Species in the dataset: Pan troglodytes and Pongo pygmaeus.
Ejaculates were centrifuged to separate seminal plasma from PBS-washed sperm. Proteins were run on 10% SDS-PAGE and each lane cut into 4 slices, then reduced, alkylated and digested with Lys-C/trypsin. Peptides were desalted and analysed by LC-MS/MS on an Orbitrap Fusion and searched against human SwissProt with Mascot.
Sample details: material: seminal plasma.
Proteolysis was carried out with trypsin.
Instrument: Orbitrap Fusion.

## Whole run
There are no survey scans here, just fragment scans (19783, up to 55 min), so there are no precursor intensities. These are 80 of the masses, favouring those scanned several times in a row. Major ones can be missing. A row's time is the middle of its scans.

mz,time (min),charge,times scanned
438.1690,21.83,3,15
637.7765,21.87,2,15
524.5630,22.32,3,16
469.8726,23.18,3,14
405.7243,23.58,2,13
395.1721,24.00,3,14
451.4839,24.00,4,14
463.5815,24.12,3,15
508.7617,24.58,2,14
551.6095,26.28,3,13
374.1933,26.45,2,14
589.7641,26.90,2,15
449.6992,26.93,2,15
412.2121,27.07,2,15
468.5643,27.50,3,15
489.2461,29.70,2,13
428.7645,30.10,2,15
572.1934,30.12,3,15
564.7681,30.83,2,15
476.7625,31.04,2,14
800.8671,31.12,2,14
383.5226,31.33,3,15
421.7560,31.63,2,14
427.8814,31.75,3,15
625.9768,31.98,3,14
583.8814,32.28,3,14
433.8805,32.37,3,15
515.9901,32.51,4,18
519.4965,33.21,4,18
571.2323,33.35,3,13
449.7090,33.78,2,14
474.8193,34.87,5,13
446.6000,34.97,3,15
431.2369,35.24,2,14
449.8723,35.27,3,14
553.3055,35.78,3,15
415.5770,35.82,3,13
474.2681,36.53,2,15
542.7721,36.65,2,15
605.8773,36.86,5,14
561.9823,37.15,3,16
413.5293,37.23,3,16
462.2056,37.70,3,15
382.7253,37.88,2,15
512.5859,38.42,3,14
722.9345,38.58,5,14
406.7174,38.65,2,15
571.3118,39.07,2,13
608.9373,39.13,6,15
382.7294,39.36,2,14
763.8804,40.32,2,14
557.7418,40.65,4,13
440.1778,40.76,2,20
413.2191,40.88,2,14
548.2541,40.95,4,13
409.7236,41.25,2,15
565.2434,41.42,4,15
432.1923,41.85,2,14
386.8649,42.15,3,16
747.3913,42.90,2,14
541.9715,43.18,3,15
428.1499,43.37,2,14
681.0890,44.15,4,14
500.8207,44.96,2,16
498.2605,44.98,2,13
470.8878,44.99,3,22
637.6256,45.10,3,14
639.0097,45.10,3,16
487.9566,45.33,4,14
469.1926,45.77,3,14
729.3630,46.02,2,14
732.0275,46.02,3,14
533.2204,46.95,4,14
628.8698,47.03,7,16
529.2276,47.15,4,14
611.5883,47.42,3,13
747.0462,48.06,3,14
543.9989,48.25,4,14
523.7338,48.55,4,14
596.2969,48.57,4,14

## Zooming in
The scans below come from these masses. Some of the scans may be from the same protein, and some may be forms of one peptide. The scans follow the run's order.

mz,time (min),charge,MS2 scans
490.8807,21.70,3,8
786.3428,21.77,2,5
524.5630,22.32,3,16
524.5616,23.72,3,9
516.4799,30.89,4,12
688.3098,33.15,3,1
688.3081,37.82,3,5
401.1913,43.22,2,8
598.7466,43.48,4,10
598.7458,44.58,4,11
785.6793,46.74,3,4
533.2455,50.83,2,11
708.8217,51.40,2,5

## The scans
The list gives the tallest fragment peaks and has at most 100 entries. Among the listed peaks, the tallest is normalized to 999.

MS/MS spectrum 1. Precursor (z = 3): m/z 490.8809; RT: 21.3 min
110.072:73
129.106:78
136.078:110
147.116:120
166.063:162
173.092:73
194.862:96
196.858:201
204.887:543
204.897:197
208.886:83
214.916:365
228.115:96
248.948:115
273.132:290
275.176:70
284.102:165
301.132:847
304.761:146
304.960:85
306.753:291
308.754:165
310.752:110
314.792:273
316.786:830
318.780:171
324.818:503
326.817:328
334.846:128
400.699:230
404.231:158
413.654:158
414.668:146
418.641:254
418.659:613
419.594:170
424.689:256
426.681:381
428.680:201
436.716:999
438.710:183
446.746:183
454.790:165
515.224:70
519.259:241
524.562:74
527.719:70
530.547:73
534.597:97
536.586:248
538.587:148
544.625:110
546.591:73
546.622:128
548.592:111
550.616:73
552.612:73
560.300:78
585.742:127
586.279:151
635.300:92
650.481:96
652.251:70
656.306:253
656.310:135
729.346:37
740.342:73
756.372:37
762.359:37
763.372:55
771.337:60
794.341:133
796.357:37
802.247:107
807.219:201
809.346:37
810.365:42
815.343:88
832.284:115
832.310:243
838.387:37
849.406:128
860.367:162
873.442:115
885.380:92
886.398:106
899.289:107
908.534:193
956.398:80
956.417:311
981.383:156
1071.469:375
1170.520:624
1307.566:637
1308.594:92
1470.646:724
Explained peaks:
ion	m/z
imm H	110.072
imm Y	136.078
a_2	273.132
b_2	301.132
y_3	404.231
b_4	515.224
y_4	519.259
y_9-NH3 2+	527.719
y_5	656.310
y_6	771.337
b_7	815.343
y_7	885.380
y_8	956.417
y_10	1170.520
y_11	1307.566
Proposed peptide: YHVDANDHDQTR
Confidence: firm

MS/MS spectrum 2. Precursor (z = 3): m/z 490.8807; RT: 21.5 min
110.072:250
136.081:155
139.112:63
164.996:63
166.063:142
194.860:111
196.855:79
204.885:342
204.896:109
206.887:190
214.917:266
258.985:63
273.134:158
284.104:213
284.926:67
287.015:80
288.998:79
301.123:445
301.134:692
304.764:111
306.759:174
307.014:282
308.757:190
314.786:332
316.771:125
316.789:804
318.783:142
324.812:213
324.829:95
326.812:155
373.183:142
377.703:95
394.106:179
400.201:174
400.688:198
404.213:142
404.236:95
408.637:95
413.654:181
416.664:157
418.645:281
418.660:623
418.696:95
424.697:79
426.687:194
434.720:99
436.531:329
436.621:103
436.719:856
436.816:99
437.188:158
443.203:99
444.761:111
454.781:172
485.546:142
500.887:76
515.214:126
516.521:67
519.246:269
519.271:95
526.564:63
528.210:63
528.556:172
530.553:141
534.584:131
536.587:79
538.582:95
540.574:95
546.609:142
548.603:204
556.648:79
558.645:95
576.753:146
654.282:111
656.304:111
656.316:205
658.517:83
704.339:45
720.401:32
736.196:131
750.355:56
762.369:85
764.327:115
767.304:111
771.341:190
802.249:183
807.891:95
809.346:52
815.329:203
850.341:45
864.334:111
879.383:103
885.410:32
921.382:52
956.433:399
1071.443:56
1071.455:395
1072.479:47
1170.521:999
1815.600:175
Same precursor as scan 1 and at about the same time. Shared peaks include scan 1's b_2, b_7, y_4, y_5, y_6, y_8 and y_10.
Explained peaks:
ion	m/z
imm H	110.072
a_2	273.134
b_2	301.134
b_3	400.201
y_11 3+	436.531
y_4	519.246
y_10-H2O 2+	576.753
y_11 2+	654.282
y_5	656.316
y_6	771.341
b_7	815.329
y_8	956.433
y_9	1071.443
y_10	1170.521
Proposed peptide: YHVDANDHDQTR
Confidence: firm

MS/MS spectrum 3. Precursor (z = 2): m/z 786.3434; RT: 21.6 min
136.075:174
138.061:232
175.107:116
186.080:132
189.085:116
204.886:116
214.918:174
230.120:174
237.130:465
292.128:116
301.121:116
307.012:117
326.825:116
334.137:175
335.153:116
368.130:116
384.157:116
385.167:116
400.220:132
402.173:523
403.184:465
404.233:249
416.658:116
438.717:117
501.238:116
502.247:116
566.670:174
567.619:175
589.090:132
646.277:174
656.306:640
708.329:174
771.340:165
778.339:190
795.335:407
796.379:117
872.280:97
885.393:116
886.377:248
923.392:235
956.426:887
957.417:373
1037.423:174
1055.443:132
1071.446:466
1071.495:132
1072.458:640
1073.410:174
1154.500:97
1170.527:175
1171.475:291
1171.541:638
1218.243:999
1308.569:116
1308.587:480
Relative to scan 1, this peptide measures about 101.05 Da heavier. Shared peaks include scan 1's y_3, y_5, y_6, y_7, y_8 and y_10. Shifted by that mass: scan 1's b_2 to 402.173 (b_3 here).
Explained peaks:
ion	m/z
imm Y	136.075
b_6-H2O 2+	335.153
b_3	402.173
y_3	404.233
b_4	501.238
y_5	656.306
y_6	771.340
y_7	885.393
y_8	956.426
y_9	1071.446
y_10	1170.527
Proposed peptide: TYHVDANDHDQTR
Confidence: firm

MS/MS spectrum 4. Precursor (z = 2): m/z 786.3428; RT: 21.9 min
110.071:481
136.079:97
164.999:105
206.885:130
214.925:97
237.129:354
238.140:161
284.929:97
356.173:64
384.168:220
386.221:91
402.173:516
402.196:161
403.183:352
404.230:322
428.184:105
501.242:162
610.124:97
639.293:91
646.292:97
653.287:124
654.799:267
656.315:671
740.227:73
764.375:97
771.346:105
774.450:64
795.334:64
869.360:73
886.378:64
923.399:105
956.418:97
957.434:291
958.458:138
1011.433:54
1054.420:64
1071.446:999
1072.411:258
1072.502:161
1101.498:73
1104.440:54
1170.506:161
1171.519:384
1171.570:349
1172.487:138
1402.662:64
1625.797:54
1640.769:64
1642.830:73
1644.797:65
Same precursor as scan 3 and at about the same time. The peaks in common include that scan's b_3, b_4, y_3, y_5, y_6, y_8, y_9 and y_10.
Explained peaks:
ion	m/z
imm H	110.071
b_3-H2O	384.168
y_3-H2O	386.221
b_3	402.173
y_3	404.230
b_4	501.242
y_5-NH3	639.293
y_5	656.315
y_6	771.346
y_8	956.418
y_9-NH3	1054.420
y_9	1071.446
y_10	1170.506
Proposed peptide: TYHVDANDHDQTR
Confidence: firm

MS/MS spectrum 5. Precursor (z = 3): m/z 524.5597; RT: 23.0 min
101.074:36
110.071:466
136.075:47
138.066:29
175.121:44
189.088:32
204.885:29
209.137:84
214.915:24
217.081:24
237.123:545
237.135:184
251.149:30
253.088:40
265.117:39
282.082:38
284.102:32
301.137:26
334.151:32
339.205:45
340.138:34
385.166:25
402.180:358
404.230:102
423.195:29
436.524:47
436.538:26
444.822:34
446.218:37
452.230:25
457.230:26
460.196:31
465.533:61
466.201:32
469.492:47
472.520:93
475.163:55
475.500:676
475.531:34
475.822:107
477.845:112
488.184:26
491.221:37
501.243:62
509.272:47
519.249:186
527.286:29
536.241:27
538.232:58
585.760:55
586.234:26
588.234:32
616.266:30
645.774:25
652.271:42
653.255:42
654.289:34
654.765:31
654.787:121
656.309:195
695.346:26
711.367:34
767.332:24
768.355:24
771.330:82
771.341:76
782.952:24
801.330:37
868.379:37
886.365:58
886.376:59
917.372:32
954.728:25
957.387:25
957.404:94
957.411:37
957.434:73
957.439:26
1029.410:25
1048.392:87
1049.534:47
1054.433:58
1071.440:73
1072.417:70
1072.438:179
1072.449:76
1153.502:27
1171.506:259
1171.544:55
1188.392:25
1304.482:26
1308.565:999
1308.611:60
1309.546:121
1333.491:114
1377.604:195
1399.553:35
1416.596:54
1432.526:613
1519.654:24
Same neutral mass as scan 4, in a different charge state. The peaks in common include scan 4's b_3, b_4, y_3, y_5, y_6 and y_9.
Explained peaks:
ion	m/z
imm H	110.071
imm Y	136.075
y_1	175.121
a_2	237.123
b_2	265.117
b_3	402.180
y_3	404.230
int HVDA	423.195
b_4	501.243
y_4	519.249
y_10 2+	585.760
b_5	616.266
y_11-NH3 2+	645.774
y_11 2+	654.289
y_5	656.309
y_6	771.341
y_9-NH3	1054.433
y_9	1071.440
y_9 M+1	1072.449
y_10-NH3	1153.502
Proposed peptide: TYHVDANDHDQTR
Confidence: firm

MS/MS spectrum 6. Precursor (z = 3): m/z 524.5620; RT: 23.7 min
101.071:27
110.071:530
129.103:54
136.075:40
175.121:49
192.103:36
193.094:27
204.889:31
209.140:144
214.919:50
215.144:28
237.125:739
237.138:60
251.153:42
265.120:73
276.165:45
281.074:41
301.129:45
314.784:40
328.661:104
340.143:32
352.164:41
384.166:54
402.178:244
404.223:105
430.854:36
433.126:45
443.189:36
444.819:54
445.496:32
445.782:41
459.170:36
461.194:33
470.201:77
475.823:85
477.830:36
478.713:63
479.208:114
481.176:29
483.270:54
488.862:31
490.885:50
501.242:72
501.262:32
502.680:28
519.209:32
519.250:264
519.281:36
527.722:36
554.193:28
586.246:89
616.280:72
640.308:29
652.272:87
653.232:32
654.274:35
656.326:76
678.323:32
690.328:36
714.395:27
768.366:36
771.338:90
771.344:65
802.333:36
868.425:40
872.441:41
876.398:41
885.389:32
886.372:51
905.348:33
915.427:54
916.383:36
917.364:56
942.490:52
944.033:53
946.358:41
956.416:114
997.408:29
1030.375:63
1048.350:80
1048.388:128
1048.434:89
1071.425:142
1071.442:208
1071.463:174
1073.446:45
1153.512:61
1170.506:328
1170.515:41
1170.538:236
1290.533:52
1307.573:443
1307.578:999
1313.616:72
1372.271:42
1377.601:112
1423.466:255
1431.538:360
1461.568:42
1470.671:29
Same neutral mass as scan 4, at another charge, but 2 min later. Recurring here: that scan's b_3, b_4, y_3, y_6, y_8, y_9 and y_10.
Explained peaks:
ion	m/z
imm Q	101.071
imm H	110.071
imm Y	136.075
y_1	175.121
a_2	237.125
b_2	265.120
y_2	276.165
y_5 2+	328.661
int HVD	352.164
b_3-H2O	384.166
b_3	402.178
y_3	404.223
y_7 2+	443.189
y_8-NH3 2+	470.201
y_8 2+	478.713
y_12 3+	490.885
b_4	501.242
y_4	519.250
y_9-NH3 2+	527.722
b_5	616.280
y_6	771.338
y_7	885.389
b_8	916.383
y_8	956.416
y_9	1071.442
y_10	1170.515
y_11-NH3	1290.533
y_11	1307.573
Proposed peptide: TYHVDANDHDQTR
Confidence: firm

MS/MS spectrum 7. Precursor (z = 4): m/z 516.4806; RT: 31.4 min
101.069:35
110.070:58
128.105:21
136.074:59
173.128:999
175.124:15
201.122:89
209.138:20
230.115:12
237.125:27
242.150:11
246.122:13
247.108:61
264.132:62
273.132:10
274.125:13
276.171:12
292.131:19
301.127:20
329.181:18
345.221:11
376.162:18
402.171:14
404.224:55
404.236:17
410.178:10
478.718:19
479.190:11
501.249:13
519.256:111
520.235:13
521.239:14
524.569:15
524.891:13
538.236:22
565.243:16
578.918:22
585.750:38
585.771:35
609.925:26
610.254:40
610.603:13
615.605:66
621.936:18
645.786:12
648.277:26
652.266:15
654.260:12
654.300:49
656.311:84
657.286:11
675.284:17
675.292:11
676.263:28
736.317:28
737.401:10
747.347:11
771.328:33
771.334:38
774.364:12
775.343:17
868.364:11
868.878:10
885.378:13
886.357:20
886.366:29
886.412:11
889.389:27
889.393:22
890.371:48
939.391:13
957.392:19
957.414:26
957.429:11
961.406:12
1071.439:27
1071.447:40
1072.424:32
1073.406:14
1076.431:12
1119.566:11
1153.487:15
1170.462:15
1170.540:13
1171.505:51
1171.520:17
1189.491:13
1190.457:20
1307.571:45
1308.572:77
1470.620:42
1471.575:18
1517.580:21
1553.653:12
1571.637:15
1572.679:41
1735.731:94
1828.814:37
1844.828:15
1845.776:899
Relative to scan 3, the neutral mass is about 491.22 Da heavier. Recurring here: that scan's y_3, y_5, y_6, y_7 and y_9.
Explained peaks:
ion	m/z
imm H	110.070
imm Y	136.074
a_2	173.128
b_2	201.122
int QT	230.115
int IQ	242.150
int QY-CO	264.132
y_2	276.171
int QY	292.131
int YH	301.127
b_3	329.181
y_3	404.224
y_8 2+	478.718
y_4-H2O	501.249
y_4	519.256
y_13 3+	524.569
int YTYH	565.243
y_14 3+	578.918
y_10 2+	585.771
y_11-NH3 2+	645.786
y_11 2+	654.300
y_5	656.311
y_6	771.334
y_7-NH3	868.364
y_7	885.378
y_8-NH3	939.391
y_9	1071.447
y_10-NH3	1153.487
y_11	1307.571
y_12	1470.620
y_13-H2O	1553.653
y_15-H2O	1844.828
y_15-NH3	1845.776
Proposed peptide: SIQYTYHVDANDHDQTR
Confidence: firm

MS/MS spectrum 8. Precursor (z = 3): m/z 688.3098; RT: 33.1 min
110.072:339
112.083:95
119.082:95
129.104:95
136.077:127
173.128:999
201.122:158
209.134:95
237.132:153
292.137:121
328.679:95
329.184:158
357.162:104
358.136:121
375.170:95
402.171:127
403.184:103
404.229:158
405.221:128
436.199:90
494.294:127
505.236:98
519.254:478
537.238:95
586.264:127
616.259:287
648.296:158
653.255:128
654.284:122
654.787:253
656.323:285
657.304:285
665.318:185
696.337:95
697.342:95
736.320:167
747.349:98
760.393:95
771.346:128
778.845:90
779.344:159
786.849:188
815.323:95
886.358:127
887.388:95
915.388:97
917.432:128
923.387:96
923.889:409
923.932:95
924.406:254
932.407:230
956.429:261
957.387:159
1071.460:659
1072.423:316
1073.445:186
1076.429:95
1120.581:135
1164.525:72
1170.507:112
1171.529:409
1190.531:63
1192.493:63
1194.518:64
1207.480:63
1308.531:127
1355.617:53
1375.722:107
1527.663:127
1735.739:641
The same neutral mass as scan 7, at another charge, but 2 min later. Recurring here: scan 7's b_2, b_3, y_3, y_4, y_5, y_6, y_9 and y_11 2+.
Explained peaks:
ion	m/z
imm H	110.072
imm Y	136.077
a_2	173.128
b_2	201.122
b_3	329.184
y_3	404.229
y_4	519.254
y_11 2+	654.284
y_5	656.323
y_6	771.346
y_15-NH3 2+	923.387
y_8	956.429
y_9	1071.460
y_10	1170.507
b_13-NH3	1527.663
Proposed peptide: SIQYTYHVDANDHDQTR
Confidence: firm

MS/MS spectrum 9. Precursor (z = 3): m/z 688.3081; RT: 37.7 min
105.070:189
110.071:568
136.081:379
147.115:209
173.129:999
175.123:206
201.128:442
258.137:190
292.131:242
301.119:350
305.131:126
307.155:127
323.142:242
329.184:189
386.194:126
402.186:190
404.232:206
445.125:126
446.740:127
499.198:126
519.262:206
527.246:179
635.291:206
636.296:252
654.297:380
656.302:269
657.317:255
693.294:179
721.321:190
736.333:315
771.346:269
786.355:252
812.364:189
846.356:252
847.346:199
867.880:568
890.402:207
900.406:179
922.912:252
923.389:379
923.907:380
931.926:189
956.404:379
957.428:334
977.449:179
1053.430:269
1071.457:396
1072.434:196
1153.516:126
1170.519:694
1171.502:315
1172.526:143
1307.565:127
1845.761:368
Same precursor as scan 8, but 5 min later. The peaks in common include scan 8's b_2, b_3, y_3, y_4, y_6, y_9, y_10 and y_11 2+.
Explained peaks:
ion	m/z
imm H	110.071
a_2	173.129
y_1	175.123
b_2	201.128
int QY	292.131
b_3	329.184
y_3	404.232
y_4	519.262
y_11 2+	654.297
y_5	656.302
y_6	771.346
y_13 2+	786.355
y_14 2+	867.880
y_15-H2O 2+	922.912
y_15-NH3 2+	923.389
y_15 2+	931.926
y_8	956.404
y_9-H2O	1053.430
y_9	1071.457
y_10-NH3	1153.516
y_10	1170.519
y_11	1307.565
y_15-NH3	1845.761
Proposed peptide: SIQYTYHVDANDHDQTR
Confidence: firm

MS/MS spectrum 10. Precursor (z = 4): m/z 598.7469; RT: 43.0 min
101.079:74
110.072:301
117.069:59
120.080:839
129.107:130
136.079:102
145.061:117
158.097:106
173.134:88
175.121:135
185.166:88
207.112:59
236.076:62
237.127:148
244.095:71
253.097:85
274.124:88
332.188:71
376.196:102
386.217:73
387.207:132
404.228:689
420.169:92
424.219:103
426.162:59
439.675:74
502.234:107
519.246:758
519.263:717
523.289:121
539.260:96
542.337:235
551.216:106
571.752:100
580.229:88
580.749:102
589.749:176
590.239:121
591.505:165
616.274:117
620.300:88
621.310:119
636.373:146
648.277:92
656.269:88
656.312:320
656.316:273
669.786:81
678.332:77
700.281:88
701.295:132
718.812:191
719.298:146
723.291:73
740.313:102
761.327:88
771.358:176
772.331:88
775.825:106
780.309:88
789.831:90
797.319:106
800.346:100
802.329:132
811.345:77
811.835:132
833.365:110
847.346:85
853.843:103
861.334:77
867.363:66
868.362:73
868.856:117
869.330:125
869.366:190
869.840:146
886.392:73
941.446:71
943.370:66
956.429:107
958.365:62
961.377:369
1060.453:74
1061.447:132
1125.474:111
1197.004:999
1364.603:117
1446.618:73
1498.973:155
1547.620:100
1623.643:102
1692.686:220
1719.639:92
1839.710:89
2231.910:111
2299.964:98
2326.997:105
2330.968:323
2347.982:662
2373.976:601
Explained peaks:
ion	m/z
imm H	110.072
imm F	120.080
imm Y	136.079
b_2	145.061
y_1	175.121
b_3-H2O	274.124
y_3-H2O	386.217
y_3-NH3	387.207
y_3	404.228
y_4-NH3	502.234
y_4	519.246
b_6	620.300
y_5	656.312
b_12 2+	718.812
b_14-H2O 2+	802.329
b_14 2+	811.345
y_7-H2O	867.363
y_7-NH3	868.362
b_15 2+	868.856
y_8	956.429
b_15-NH3	1719.639
Proposed peptide: GSFSIQYTYHVDANDHDQTR with a potassium ion in place of a proton (+37.956 Da); the site is not settled
Confidence: tentative

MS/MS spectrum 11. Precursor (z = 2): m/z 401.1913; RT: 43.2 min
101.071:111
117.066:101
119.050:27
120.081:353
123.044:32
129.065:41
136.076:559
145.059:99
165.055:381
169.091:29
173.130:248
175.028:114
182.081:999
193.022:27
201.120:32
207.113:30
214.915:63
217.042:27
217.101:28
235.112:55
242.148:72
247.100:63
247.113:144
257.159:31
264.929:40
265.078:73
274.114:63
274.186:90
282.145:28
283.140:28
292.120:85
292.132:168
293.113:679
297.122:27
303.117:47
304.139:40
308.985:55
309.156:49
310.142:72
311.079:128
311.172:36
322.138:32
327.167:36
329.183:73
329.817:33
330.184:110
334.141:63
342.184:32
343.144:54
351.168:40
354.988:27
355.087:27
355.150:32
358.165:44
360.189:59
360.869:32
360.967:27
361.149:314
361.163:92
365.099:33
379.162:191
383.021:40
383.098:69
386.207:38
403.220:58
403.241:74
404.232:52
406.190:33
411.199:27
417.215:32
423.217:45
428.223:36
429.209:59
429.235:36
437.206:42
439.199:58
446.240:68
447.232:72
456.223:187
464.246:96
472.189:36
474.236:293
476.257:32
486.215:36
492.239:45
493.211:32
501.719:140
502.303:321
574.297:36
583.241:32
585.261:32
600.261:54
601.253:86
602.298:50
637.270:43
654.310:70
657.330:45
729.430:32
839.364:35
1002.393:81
Explained peaks:
ion	m/z
imm Q	101.071
a_2	117.066
imm F	120.081
imm Y	136.076
b_2	145.059
y_1	182.081
int IQ	242.148
b_3-H2O	274.114
b_3	292.132
y_2-NH3	293.113
y_2	310.142
int SIQ-H2O	311.172
int SFS	322.138
int SIQ	329.183
a_4	351.168
b_4-H2O	361.149
b_4	379.162
y_3-NH3	406.190
y_3	423.217
b_5-H2O	474.236
b_5	492.239
b_6-H2O	602.298
y_5	657.330
Proposed peptide: GSFSIQY
Confidence: good

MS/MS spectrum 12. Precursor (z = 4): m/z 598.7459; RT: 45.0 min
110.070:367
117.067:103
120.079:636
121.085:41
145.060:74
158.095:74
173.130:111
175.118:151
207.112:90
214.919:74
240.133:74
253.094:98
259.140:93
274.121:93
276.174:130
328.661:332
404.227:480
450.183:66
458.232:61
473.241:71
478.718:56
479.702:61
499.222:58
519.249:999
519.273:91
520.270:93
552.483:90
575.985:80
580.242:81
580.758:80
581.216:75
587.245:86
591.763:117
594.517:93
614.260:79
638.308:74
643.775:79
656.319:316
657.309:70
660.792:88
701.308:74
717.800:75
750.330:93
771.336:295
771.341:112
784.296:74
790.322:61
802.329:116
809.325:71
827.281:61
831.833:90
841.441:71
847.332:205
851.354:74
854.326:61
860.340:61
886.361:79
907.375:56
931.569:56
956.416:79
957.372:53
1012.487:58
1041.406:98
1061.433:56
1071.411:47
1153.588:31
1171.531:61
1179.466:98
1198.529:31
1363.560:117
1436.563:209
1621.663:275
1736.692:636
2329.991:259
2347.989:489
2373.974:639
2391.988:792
Explained peaks:
ion	m/z
imm H	110.070
a_2	117.067
imm F	120.079
b_2	145.060
y_1-NH3	158.095
y_1	175.118
int DH	253.094
y_2-NH3	259.140
b_3-H2O	274.121
y_5 2+	328.661
y_3	404.227
y_8 2+	478.718
y_4	519.249
y_5-H2O	638.308
y_5	656.319
y_6	771.336
b_14-H2O 2+	802.329
b_15-NH3 2+	860.340
y_8	956.416
b_12	1436.563
b_14	1621.663
b_15	1736.692
precursor	2391.988
Proposed peptide: GSFSIQYTYHVDANDHDQTR plus a calcium ion in place of two protons (+37.947 Da), site not determined
Confidence: tentative

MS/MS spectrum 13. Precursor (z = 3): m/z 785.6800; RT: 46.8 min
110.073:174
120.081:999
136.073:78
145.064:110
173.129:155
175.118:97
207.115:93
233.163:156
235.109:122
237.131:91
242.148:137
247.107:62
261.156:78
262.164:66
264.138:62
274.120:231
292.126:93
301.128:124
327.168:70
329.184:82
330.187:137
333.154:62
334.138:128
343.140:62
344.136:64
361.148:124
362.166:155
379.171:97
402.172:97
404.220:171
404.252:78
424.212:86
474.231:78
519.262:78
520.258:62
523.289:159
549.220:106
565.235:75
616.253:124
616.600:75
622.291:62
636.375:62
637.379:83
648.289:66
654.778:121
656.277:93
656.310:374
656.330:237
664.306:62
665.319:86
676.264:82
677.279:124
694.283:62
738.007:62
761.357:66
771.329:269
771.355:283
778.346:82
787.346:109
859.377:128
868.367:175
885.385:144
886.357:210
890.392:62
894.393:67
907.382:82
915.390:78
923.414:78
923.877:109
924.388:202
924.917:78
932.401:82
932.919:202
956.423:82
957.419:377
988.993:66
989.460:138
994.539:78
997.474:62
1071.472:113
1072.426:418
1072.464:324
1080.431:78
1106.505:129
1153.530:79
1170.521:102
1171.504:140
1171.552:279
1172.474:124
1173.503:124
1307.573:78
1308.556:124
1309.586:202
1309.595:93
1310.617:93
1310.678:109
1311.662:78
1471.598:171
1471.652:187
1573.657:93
Against scan 8, this peptide measures about 292.11 Da heavier. Recurring here: scan 8's y_3, y_4, y_5 and y_6.
Explained peaks:
ion	m/z
imm H	110.073
imm F	120.081
imm Y	136.073
y_1	175.118
a_3	264.138
b_3-H2O	274.120
b_3	292.126
b_4-H2O	361.148
y_3	404.220
b_5-H2O	474.231
y_4	519.262
int YTYH	565.235
y_11 2+	654.778
y_5	656.310
y_6	771.329
y_14-H2O 2+	859.377
y_14 2+	868.367
y_7	886.357
y_15-NH3 2+	923.877
y_15 2+	932.401
y_8	957.419
y_9	1072.426
y_10	1171.504
y_11	1308.556
y_12	1471.598
Proposed peptide: GSFSIQYTYHVDAN[Deamidated]DHDQTR
Confidence: fair

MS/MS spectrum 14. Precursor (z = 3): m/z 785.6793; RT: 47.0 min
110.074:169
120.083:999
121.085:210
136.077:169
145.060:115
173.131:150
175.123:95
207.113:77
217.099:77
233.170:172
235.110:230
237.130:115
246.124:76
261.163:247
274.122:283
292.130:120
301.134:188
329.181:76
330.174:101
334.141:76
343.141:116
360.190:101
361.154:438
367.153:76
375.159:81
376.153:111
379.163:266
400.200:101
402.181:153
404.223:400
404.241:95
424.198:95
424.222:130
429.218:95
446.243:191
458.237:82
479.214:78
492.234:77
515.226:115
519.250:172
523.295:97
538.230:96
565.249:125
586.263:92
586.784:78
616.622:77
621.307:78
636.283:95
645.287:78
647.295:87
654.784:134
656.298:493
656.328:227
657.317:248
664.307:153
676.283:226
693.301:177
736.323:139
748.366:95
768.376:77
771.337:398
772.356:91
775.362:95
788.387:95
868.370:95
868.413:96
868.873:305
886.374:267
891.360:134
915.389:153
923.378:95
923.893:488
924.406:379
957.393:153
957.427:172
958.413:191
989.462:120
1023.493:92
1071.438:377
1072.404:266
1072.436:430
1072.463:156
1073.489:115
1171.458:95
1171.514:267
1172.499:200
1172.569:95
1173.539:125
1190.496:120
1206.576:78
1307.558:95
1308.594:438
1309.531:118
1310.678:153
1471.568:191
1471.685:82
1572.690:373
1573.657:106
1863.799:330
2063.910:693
Compared with scan 8, this peptide measures about 292.11 Da heavier. The peaks in common include scan 8's y_3, y_4 and y_6.
Explained peaks:
ion	m/z
imm H	110.074
imm F	120.083
imm F M+1	121.085
imm Y	136.077
b_2	145.060
int SF-CO	207.113
int SF-H2O	217.099
int SF	235.110
b_3-H2O	274.122
b_3	292.130
int SIQ	329.181
b_4-H2O	361.154
b_4	379.163
int YHV	400.200
int TYH	402.181
y_3	404.223
y_8 2+	479.214
int YHVD	515.226
y_4	519.250
y_10 2+	586.263
y_11 2+	654.784
y_5	656.298
y_12 2+	736.323
y_6	771.337
y_14 2+	868.370
y_7	886.374
y_15-H2O 2+	923.378
y_15-NH3 2+	923.893
y_8	957.393
y_9	1072.436
y_10	1171.514
y_13	1572.690
y_15	1863.799
y_17	2063.910
Proposed peptide: GSFSIQYTYHVDAN[Deamidated]DHDQTR
Confidence: firm

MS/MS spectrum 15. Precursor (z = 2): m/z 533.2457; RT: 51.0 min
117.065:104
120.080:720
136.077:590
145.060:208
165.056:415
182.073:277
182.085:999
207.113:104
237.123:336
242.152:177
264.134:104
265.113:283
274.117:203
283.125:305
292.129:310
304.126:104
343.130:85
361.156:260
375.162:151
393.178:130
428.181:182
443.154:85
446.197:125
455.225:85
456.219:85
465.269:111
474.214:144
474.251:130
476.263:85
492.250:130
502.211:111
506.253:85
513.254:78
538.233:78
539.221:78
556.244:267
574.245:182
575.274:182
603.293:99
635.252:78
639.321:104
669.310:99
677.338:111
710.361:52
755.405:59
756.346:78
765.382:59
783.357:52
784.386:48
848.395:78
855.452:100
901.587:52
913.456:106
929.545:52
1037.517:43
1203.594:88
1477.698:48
Compared with scan 11, this peptide measures about 264.11 Da heavier. Recurring here: that scan's b_2, b_3, b_5 and y_1. Moved by the same mass: scan 11's y_2 to 574.245 (y_4 here).
Explained peaks:
ion	m/z
a_2	117.065
imm F	120.080
imm Y	136.077
b_2	145.060
y_1	182.085
a_3	264.134
y_2-H2O	265.113
b_3-H2O	274.117
y_2	283.125
b_3	292.129
b_4-H2O	361.156
int QYT	393.178
y_3-H2O	428.181
y_3	446.197
b_5	492.250
y_4-H2O	556.244
y_4	574.245
y_6-H2O	756.346
b_7	783.357
Proposed peptide: GSFSIQYTY
Confidence: firm

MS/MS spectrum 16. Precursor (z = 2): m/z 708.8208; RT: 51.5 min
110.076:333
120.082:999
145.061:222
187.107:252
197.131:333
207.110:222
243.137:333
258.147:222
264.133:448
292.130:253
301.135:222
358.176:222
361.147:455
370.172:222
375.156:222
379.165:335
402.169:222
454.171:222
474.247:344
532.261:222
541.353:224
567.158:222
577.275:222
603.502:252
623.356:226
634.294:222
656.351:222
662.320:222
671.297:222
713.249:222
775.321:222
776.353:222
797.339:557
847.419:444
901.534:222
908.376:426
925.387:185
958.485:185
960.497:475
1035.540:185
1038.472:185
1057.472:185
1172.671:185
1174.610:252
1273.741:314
Against scan 15, this peptide measures about 351.15 Da heavier. Shared peaks include scan 15's b_2 and b_3. Moved by the same mass: that scan's y_3 to 797.339 (y_6 here), y_4 to 925.387 (y_7 here).
Explained peaks:
ion	m/z
imm F	120.082
b_2	145.061
a_3	264.133
b_3	292.130
b_4-H2O	361.147
y_3	370.172
b_4	379.165
y_5	634.294
y_11-H2O 2+	671.297
y_6	797.339
y_7-NH3	908.376
y_7	925.387
y_8	1038.472
Proposed peptide: GSFSIQYTYHVD
Confidence: firm

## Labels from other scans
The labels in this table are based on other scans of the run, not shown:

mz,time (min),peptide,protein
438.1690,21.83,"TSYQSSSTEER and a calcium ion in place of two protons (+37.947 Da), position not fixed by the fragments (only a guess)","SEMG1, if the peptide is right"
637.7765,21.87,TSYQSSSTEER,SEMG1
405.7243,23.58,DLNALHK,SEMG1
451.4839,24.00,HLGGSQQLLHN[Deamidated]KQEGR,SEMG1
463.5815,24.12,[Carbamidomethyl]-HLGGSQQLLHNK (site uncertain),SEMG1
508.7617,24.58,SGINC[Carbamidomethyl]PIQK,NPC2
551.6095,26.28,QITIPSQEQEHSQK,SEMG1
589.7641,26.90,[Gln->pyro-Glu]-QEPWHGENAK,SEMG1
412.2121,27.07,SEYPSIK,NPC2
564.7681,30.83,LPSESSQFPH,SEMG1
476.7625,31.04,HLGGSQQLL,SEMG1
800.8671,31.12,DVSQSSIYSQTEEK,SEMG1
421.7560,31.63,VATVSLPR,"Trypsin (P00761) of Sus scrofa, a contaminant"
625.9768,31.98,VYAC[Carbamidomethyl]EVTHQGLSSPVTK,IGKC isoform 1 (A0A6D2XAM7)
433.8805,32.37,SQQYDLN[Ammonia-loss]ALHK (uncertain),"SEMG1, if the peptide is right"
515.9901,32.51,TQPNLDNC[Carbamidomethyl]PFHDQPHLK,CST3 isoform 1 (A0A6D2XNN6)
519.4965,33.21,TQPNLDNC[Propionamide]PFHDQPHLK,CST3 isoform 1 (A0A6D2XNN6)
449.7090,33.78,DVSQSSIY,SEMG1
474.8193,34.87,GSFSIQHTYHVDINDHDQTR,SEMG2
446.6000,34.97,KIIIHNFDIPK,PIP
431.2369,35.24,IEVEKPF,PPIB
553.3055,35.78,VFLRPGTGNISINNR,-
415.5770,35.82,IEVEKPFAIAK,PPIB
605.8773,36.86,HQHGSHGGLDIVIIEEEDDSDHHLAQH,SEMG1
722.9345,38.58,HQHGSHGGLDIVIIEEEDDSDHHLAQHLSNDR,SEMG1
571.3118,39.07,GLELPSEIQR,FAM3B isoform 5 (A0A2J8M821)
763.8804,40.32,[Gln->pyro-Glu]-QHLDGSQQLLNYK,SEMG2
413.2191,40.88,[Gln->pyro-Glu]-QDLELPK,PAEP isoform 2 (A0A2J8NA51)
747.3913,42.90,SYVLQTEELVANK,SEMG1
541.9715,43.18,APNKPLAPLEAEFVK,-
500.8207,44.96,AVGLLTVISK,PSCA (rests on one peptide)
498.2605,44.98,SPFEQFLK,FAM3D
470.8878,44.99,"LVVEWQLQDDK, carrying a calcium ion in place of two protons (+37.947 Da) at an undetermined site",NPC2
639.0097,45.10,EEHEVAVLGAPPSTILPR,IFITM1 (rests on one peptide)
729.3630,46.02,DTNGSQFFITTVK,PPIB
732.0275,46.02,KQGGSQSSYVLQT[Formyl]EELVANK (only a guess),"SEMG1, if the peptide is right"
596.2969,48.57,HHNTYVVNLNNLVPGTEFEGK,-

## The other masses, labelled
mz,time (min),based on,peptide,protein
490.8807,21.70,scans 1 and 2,YHVDANDHDQTR,SEMG1
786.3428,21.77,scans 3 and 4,TYHVDANDHDQTR,SEMG1
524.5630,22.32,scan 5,TYHVDANDHDQTR,SEMG1
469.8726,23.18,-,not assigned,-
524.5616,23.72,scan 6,TYHVDANDHDQTR,SEMG1
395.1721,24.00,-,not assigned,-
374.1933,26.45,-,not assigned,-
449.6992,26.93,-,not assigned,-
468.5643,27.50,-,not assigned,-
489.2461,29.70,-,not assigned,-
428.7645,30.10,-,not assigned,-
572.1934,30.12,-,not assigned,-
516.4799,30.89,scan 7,SIQYTYHVDANDHDQTR,SEMG1
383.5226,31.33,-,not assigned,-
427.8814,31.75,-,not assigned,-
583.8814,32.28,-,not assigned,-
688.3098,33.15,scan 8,SIQYTYHVDANDHDQTR,SEMG1
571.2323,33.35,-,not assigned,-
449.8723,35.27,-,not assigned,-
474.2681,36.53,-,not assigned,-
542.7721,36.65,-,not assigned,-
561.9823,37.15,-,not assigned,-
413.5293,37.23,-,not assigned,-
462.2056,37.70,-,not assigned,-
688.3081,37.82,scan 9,SIQYTYHVDANDHDQTR,SEMG1
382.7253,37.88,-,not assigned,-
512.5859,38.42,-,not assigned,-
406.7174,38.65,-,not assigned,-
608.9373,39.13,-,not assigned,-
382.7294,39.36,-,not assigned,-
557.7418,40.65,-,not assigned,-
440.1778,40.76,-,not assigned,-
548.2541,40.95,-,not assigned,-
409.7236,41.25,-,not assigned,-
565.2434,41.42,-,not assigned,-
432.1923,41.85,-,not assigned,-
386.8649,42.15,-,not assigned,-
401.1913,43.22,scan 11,GSFSIQY,SEMG1
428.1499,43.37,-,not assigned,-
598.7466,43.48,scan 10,GSFSIQYTYHVDANDHDQTR with a potassium ion in place of a proton (+37.956 Da); the site is not settled (only a guess),"SEMG1, if the peptide is right"
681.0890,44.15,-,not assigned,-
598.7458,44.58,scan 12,"GSFSIQYTYHVDANDHDQTR, carrying a calcium ion in place of two protons (+37.947 Da) at an undetermined site (only a guess)","SEMG1, if the peptide is right"
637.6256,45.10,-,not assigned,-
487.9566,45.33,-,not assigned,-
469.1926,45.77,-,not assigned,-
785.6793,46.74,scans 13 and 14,GSFSIQYTYHVDAN[Deamidated]DHDQTR,SEMG1
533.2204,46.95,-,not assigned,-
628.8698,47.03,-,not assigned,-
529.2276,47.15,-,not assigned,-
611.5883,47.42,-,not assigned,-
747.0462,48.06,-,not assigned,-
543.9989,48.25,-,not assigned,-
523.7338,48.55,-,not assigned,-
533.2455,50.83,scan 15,GSFSIQYTY,SEMG1
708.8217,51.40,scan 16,GSFSIQYTYHVD,SEMG1

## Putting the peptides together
- Scans 1, 2, 3, 4, 5, 6, 7, 8, 9, 11, 14, 15 and 16: 7 peptides of Semenogelin I isoform a preproprotein (SEMG1, A4K2P2). These scans cover residues 61-80 of its 702 residues. Scans 10, 12 and 13 may belong here too.